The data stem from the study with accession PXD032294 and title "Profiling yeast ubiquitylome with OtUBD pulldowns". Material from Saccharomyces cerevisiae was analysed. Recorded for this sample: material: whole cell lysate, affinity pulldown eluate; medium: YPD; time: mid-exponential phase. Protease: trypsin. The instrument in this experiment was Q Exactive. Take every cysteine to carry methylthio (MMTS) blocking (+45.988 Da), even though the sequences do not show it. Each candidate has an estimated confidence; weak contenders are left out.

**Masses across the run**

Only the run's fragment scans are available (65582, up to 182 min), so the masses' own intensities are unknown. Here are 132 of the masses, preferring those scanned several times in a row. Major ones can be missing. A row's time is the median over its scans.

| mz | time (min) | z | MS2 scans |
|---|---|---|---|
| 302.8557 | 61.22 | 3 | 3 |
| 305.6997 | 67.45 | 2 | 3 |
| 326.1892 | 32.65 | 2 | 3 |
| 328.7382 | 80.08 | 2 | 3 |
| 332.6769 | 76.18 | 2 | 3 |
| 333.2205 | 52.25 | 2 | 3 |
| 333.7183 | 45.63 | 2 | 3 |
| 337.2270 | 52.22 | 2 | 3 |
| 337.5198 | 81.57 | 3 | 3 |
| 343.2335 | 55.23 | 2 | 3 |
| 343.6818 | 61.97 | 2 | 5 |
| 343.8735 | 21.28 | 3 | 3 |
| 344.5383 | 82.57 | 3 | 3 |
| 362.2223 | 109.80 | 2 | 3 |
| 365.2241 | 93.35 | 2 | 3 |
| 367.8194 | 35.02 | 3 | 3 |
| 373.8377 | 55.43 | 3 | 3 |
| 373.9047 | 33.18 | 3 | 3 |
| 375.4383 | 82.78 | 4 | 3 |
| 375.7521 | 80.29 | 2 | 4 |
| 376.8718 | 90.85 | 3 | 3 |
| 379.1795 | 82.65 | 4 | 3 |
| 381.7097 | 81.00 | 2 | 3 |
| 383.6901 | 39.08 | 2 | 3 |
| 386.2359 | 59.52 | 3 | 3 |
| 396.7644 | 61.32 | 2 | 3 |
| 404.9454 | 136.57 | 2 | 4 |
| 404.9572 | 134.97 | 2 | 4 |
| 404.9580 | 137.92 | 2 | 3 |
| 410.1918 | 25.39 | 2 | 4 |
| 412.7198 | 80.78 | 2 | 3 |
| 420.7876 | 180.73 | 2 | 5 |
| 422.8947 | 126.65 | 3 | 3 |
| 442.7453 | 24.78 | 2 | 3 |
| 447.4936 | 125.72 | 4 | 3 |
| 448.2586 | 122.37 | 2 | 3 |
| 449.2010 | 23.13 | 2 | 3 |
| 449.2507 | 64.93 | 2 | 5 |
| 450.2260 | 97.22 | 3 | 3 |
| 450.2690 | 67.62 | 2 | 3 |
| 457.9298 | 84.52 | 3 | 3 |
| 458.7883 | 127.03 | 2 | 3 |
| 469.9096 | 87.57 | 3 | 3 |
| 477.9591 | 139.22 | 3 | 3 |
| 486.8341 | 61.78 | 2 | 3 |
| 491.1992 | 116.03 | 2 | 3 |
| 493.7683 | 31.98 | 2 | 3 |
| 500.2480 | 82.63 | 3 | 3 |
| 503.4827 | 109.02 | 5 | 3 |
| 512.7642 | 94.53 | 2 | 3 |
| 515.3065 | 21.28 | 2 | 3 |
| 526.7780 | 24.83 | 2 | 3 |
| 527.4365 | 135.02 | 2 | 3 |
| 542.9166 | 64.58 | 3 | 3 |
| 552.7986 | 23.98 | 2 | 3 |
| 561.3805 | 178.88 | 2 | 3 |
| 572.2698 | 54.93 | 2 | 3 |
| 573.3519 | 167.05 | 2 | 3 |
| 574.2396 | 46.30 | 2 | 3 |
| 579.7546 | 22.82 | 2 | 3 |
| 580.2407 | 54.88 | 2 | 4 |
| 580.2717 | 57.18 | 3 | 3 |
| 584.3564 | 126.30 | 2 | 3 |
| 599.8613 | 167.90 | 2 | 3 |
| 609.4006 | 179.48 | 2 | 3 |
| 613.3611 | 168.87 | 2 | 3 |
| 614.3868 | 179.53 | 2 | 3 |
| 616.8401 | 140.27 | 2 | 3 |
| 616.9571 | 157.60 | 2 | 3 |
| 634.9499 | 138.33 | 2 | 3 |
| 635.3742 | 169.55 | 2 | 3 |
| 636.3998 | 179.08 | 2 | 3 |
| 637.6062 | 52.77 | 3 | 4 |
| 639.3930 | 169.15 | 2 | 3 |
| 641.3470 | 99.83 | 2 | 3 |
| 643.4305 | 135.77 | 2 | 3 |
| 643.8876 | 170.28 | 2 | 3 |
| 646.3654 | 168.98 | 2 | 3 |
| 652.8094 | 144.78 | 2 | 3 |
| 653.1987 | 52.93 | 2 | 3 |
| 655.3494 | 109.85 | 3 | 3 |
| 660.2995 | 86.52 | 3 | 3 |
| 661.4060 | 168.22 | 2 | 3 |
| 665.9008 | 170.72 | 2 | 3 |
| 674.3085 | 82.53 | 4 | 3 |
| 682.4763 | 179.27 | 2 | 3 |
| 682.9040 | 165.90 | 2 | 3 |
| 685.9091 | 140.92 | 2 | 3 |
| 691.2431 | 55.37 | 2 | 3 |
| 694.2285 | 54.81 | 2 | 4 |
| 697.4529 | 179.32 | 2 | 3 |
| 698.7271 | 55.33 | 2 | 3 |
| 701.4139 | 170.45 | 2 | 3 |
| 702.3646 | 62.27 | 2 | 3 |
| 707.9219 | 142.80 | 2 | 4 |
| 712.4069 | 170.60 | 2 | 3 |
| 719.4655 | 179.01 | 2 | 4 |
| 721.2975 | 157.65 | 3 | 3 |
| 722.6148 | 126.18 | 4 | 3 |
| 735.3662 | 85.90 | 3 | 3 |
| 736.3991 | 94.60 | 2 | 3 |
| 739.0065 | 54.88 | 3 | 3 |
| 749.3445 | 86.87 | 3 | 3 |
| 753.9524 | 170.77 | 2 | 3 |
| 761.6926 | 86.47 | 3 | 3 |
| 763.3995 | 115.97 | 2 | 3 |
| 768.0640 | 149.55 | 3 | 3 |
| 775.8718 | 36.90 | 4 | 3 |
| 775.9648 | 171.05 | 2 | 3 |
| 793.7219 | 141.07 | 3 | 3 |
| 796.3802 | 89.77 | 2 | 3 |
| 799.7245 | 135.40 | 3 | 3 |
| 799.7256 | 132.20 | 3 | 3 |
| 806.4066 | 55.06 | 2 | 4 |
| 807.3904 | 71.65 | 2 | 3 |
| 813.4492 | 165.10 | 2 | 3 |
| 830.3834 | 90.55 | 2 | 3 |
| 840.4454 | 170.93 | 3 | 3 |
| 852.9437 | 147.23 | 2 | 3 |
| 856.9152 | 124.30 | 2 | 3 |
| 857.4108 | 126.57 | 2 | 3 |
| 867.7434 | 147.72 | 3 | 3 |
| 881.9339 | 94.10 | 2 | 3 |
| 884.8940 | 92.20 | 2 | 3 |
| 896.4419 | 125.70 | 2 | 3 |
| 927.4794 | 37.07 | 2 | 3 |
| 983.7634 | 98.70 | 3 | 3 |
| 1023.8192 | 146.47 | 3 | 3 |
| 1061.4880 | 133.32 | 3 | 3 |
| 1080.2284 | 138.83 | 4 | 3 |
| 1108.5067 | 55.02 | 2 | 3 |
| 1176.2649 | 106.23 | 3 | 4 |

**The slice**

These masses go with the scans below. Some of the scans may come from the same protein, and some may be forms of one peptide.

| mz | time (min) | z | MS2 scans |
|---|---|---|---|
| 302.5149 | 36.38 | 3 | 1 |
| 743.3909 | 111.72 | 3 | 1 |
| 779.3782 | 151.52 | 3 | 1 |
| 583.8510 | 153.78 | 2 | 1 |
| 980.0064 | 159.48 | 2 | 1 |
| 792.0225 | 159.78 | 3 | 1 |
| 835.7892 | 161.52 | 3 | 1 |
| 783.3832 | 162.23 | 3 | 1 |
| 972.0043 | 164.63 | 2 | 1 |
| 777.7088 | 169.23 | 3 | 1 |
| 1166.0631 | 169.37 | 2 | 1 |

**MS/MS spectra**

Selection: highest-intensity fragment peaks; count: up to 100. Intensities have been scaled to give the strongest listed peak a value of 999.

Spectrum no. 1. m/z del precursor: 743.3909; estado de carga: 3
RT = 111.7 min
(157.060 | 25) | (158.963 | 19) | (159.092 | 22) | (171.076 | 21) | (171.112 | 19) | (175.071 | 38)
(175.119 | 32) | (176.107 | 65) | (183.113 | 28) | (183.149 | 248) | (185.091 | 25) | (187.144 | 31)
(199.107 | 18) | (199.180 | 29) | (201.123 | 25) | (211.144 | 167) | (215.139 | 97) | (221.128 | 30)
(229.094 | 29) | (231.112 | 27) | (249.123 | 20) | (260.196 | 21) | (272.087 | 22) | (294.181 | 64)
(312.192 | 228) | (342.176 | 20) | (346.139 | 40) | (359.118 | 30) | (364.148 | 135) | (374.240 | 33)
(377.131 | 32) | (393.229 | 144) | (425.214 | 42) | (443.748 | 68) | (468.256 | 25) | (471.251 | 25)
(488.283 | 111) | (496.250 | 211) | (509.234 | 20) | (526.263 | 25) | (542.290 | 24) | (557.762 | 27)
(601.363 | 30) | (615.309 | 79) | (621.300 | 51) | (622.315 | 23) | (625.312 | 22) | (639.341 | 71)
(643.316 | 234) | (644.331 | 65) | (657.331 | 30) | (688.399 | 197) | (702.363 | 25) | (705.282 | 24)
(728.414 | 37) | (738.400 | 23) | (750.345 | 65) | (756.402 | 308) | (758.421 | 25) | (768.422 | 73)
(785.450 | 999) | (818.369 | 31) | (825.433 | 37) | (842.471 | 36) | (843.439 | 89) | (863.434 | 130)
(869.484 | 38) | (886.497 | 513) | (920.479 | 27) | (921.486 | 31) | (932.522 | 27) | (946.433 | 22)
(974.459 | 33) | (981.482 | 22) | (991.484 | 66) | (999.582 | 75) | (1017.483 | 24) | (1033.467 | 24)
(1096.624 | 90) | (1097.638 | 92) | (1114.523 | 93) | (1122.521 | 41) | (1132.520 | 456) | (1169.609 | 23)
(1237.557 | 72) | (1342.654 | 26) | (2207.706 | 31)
Best match: VTSHAFISSSDPITPSINNLK
Match probability: 99%
Matched peaks:
  785.450 y_7
  886.497 y_8
  1132.520 b_11
  756.402 b_7
  183.149 int PI-28
  643.316 b_6
  312.192 int PIT
  496.250 b_5
  688.399 y_6
  211.144 int PI
  393.229 y_7^2
  488.283 y_4
  215.139 int IT
  1114.523 b_11-18
  1096.624 y_10
  843.439 b_8
  999.582 y_9
  768.422 y_7-17
  639.341 int PSINNL
  443.748 y_8^2
  294.181 int PIT-18
  425.214 b_4
  869.484 y_8-17
  175.071 int SS
  825.433 b_8-18
  374.240 y_3
  377.131 int SSSD
  187.144 int IT-28
  601.363 y_5
  229.094 int NN
  183.113 b_2-18
  557.762 b_11-18^2
  1342.654 b_13
  201.123 b_2
  526.263 int PSINN
  185.091 int PS
  471.251 y_4-17
  468.256 a_5
  157.060 int SS-18
  1017.483 b_10
  738.400 b_7-18
  625.312 b_6-18
  260.196 y_2
  342.176 int INN
  171.112 int TP-28
  199.107 int TP

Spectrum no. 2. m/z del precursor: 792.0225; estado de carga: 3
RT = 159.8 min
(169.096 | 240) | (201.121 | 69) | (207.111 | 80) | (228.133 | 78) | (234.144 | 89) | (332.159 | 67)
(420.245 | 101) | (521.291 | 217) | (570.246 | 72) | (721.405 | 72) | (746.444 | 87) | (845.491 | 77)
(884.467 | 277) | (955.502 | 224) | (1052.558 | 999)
Best match: IGSNAYCFSACLPAYTVTSVSK
Match probability: 90%
Matched peaks:
  1052.558 y_10
  884.467 y_8
  169.096 int PA
  955.502 y_9
  521.291 y_5
  420.245 y_4
  234.144 y_2
  721.405 y_7
  201.121 int TV
  332.159 int PAY

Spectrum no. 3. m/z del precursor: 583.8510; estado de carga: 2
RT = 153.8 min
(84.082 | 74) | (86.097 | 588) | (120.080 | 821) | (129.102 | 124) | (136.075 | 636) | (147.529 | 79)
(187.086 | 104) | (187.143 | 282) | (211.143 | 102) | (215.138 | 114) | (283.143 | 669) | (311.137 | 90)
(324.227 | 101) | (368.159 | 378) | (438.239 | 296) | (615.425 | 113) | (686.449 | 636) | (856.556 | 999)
Best match: FYGIALLITR
Match probability: 90%
Matched peaks:
  856.556 y_8
  120.080 F immonium
  283.143 a_2
  136.075 Y immonium
  686.449 y_6
  86.097 L/I immonium
  368.159 b_3
  187.143 int IT-28
  215.138 int IT
  615.425 y_5
  311.137 b_2

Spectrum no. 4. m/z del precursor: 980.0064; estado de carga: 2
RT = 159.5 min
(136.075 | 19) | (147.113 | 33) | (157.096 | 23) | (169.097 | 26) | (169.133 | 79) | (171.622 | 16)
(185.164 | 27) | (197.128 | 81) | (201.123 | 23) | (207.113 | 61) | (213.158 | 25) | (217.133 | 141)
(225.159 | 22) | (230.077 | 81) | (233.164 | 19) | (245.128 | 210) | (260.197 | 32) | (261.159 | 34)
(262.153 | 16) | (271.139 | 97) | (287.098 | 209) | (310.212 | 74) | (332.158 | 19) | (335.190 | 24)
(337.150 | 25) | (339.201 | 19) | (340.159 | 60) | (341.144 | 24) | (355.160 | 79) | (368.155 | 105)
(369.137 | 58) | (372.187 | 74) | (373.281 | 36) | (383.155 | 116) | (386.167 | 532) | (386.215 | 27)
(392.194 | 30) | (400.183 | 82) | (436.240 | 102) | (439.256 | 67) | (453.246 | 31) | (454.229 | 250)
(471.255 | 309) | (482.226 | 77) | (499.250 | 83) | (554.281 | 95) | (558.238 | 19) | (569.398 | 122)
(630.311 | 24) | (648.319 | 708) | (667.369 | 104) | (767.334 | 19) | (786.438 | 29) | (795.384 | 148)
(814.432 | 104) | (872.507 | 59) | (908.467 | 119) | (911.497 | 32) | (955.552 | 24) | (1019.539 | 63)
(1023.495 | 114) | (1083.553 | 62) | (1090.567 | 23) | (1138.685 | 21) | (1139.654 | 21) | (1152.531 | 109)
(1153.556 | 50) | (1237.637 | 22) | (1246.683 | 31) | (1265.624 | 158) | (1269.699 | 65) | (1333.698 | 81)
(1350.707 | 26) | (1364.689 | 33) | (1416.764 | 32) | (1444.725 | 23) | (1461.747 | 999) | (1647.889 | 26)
Best match: SFPFFSNLM(+15.99)SSEPVLLK
Match probability: 90%
Matched peaks:
  569.398 y_5
  1023.495 b_9-64
  814.432 y_14^2
  1333.698 y_12
  1269.699 y_12-64
  1019.539 y_9
  207.113 a_2
  872.507 y_8
  373.281 y_3
  147.113 y_1
  1416.764 y_13-64
  260.197 y_2
  1246.683 y_11
  332.158 b_3

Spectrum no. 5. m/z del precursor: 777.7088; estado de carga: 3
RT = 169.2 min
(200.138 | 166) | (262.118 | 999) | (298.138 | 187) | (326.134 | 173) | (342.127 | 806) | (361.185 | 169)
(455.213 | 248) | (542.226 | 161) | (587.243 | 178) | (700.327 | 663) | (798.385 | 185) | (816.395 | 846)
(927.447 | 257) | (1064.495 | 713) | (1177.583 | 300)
Best match: (-17.03)-QDVFNIPDEILHEFSTSQTK
Match probability: 90%
Matched peaks:
  262.118 int FN
  816.395 y_14^2
  342.127 int PDE
  1064.495 y_9
  700.327 b_6
  1177.583 y_10
  455.213 y_8-18^2
  298.138 a_3
  587.243 b_5
  326.134 b_3
  361.185 int VFN

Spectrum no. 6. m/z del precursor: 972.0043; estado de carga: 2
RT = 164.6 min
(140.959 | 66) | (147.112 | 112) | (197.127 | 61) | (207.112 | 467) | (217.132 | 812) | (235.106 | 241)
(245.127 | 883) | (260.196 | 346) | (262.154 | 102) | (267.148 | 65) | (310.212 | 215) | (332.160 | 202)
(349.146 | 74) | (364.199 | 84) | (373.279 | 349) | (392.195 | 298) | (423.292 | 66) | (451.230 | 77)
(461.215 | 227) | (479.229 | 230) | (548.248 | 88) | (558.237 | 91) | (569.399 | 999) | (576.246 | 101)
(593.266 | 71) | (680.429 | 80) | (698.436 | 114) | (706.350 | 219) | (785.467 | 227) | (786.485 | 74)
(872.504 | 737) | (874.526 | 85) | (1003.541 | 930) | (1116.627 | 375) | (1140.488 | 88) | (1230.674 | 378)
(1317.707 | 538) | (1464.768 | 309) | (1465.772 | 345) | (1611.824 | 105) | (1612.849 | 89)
Compared with scan 4, this peptide measures about 16.00 Da lighter. The peaks in common include scan 4's b_3, y_1, y_2, y_3, y_5 and y_8. Moved by the same mass: scan 4's y_9 to 1003.541, y_11 to 1230.674, y_12 to 1317.707.
Best match: SFPFFSNLMSSEPVLLK
Match probability: 99%
Matched peaks:
  569.399 y_5
  1003.541 y_9
  245.127 int FP
  217.132 int FP-28
  872.504 y_8
  1317.707 y_12
  207.112 a_2
  1230.674 y_11
  1116.627 y_10
  373.279 y_3
  260.196 y_2
  1465.772 y_13 isotope
  1464.768 y_13
  392.195 int FPF
  235.106 b_2
  479.229 b_4
  785.467 y_7
  461.215 b_4-18
  706.350 int PFFSNL
  310.212 int PVL
  332.160 b_3
  698.436 y_6
  147.112 y_1
  1611.824 y_14
  680.429 y_6-18
  451.230 a_4
  349.146 int FSN
  593.266 int PFFSN
  423.292 int PVLL
  197.127 int PV

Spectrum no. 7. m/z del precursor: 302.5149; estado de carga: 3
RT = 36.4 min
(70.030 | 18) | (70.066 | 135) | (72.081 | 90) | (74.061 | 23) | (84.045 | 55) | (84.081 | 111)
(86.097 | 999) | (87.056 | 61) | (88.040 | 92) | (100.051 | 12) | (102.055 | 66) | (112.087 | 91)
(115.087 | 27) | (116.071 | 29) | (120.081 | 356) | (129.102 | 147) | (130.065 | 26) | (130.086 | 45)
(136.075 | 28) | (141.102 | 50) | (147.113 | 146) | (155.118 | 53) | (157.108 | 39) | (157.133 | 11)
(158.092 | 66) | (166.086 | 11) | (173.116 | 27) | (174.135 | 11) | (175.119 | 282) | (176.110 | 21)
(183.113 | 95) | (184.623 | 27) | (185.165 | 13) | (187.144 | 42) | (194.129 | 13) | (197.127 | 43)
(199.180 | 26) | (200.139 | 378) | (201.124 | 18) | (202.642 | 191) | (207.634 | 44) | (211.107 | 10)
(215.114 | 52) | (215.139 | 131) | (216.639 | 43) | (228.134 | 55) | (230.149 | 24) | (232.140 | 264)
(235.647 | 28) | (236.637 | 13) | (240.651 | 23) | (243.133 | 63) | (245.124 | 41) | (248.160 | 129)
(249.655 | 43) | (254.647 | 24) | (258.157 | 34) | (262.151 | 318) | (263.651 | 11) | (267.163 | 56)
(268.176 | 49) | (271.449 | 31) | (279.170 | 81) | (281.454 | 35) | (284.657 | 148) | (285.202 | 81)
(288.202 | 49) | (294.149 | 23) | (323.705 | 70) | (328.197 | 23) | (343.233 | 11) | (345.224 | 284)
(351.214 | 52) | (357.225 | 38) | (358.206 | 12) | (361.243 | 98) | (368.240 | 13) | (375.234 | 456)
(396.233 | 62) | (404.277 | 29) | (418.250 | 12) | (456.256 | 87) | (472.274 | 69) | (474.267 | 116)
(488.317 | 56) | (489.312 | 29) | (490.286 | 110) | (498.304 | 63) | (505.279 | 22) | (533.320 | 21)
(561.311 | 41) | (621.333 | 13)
Best match: RKFELGR
Match probability: 99%
Matched peaks:
  86.097 L/I immonium
  120.081 F immonium
  345.224 y_3
  175.119 y_1
  232.140 y_2
  474.267 y_4
  84.081 K-17 immonium
  112.087 R-17 immonium
  456.256 y_4-18
  285.202 b_2
  102.055 E immonium
  158.092 y_1-17
  84.045 E-18 immonium
  215.114 y_2-17
  268.176 b_2-17
  207.634 b_3-18^2
  216.639 b_3^2
  561.311 b_4
  157.108 y_1-18
  404.277 a_3
  173.116 y_3^2
  328.197 y_3-17
  533.320 a_4
  621.333 y_5

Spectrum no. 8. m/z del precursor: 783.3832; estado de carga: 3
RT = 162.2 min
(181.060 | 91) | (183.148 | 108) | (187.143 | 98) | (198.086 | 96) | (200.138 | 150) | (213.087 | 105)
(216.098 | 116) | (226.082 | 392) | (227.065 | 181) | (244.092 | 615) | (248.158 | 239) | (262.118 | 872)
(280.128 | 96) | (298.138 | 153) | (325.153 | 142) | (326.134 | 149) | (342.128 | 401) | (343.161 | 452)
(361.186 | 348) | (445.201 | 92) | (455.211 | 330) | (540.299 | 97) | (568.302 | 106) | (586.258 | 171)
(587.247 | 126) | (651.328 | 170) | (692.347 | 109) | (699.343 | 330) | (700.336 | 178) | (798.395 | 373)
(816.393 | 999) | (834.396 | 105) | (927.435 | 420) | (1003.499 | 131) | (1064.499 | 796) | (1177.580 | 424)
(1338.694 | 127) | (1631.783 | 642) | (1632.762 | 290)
Relative to scan 5, this peptide measures about 17.02 Da heavier. Recurring here: scan 5's y_9, y_10 and y_14^2. Moved by the same mass: scan 5's b_3 to 343.161.
Best match: QDVFNIPDEILHEFSTSQTK
Match probability: 90%
Matched peaks:
  816.393 y_14^2
  262.118 int FN
  1064.499 y_9
  1631.783 y_14
  244.092 b_2
  343.161 b_3
  1177.580 y_10
  927.435 y_8
  342.128 int PDE
  226.082 b_2-18
  798.395 y_7
  361.186 int VFN
  699.343 b_6-18
  455.211 y_8-18^2
  248.158 y_2
  227.065 b_2-17
  700.336 b_6-17
  586.258 b_5-18
  651.328 y_6
  326.134 b_3-17
  325.153 b_3-18
  1003.499 y_17^2
  587.247 b_5-17
  216.098 a_2
  213.087 int PD

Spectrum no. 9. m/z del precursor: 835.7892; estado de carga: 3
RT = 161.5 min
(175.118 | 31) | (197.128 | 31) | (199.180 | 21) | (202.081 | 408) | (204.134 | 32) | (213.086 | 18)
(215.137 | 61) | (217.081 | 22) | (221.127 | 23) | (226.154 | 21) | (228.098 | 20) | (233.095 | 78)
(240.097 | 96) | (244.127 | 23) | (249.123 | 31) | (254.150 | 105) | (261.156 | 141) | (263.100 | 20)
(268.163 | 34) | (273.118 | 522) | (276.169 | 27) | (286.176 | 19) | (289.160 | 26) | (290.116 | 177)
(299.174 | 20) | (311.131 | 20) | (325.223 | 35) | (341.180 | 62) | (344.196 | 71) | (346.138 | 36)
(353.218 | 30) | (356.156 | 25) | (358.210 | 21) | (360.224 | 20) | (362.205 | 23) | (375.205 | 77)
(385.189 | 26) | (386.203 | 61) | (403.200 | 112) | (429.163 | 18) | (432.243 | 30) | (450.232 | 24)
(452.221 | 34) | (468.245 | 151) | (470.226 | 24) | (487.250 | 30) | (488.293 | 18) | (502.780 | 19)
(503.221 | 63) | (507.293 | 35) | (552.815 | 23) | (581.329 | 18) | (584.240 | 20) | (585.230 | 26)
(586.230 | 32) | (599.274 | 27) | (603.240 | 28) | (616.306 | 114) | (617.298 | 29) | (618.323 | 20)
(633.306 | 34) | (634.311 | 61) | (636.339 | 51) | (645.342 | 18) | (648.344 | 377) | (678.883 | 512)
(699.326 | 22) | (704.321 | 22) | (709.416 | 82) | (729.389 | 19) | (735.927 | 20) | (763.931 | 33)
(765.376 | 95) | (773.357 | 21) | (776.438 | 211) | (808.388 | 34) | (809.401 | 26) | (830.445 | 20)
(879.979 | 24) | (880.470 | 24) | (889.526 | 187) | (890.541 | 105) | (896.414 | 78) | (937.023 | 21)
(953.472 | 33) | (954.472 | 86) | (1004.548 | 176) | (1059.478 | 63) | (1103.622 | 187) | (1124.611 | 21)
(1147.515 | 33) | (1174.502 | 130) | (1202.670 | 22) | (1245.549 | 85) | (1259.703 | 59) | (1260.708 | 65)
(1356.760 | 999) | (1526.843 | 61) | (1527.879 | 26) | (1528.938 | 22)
Best match: SNALTFLTMGIPGVVDIKPVYNR
Match probability: 99%
Matched peaks:
  1356.760 y_12
  273.118 b_3
  678.883 y_12^2
  202.081 b_2
  648.344 y_5
  776.438 y_6
  1103.622 y_9
  889.526 y_7
  290.116 int TMG
  1004.548 y_8
  468.245 int PGVVD
  616.306 b_6-18
  403.200 int LTMG
  254.150 int PGV
  233.095 int TM
  344.196 int LTF-18
  1260.708 y_11 isotope
  386.203 b_4
  215.137 int LT
  634.311 b_6
  1526.843 y_14
  1259.703 y_11
  325.223 int KPV
  452.221 y_3
  268.163 int GIP
  763.931 y_14^2
  175.118 y_1
  197.128 int PV
  249.123 int TF
  487.250 b_5
  353.218 int PGVV
  617.298 b_6-17
  289.160 y_2
  879.979 y_16^2
  470.226 b_5-17
  221.127 int TF-28
  362.205 int LTF
  1202.670 y_10
  226.154 int KP
  830.445 b_8-18
  729.389 b_7-18
  286.176 int ALT
  502.780 y_8^2
  581.329 int PGVVDI

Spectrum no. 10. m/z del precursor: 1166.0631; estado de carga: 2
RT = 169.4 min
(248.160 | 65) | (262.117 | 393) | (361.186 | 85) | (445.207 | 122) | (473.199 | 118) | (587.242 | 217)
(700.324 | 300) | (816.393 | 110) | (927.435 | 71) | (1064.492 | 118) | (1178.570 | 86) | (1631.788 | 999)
The same neutral mass as scan 5, in a different charge state and at about the same time. The peaks in common include that scan's b_5, b_6, y_9 and y_14^2.
Best match: (-17.03)-QDVFNIPDEILHEFSTSQTK
Match probability: 90%
Matched peaks:
  1631.788 y_14
  262.117 int FN
  700.324 b_6
  587.242 b_5
  445.207 a_4
  473.199 b_4
  1064.492 y_9
  816.393 y_14^2
  361.186 int VFN
  927.435 y_8
  248.160 y_2

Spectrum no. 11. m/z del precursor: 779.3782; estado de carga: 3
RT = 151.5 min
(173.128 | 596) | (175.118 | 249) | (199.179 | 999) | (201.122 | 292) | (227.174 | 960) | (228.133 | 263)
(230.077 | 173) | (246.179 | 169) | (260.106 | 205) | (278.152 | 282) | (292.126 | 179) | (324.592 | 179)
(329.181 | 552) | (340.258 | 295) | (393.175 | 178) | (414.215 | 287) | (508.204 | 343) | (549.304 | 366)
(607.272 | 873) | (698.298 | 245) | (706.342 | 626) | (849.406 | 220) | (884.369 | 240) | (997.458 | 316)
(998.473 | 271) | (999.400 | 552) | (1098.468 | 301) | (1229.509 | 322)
Best match: LILWNINNDNEYQVVDDMK
Match probability: 90%
Matched peaks:
  199.179 a_2
  227.174 b_2
  607.272 y_5
  706.342 y_6
  508.204 y_4
  997.458 y_8
  340.258 b_3
  278.152 y_2
  228.133 int NI
  292.126 int YQ
  393.175 y_3
  230.077 int ND

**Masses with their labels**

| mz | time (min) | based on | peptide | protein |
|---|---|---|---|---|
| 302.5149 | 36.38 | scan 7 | RKFELGR | RPS8A |
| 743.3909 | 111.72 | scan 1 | VTSHAFISSSDPITPSINNLK | NUP170 |
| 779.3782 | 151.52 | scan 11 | LILWNINNDNEYQVVDDMK | NUP170 |
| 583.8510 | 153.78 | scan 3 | FYGIALLITR | NUP170 |
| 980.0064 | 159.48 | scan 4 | SFPFFSNLM(+15.99)SSEPVLLK | NUP170 |
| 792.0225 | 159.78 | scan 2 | IGSNAYCFSACLPAYTVTSVSK | LCB1 |
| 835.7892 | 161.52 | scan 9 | SNALTFLTMGIPGVVDIKPVYNR | NUP170 |
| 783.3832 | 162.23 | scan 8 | QDVFNIPDEILHEFSTSQTK | NUP170 |
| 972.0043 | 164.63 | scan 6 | SFPFFSNLMSSEPVLLK | NUP170 |
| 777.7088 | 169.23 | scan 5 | (-17.03)-QDVFNIPDEILHEFSTSQTK | NUP170 |
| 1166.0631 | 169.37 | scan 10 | (-17.03)-QDVFNIPDEILHEFSTSQTK | NUP170 |

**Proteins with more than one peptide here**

- Scans 1, 3, 4, 5, 6, 8, 9, 10 and 11: 6 peptides of Nucleoporin NUP170 (NUP170, P38181). These scans cover residues 151-170, 190-208, 492-508, 697-719, 770-779 and 798-818 of its 1502 residues.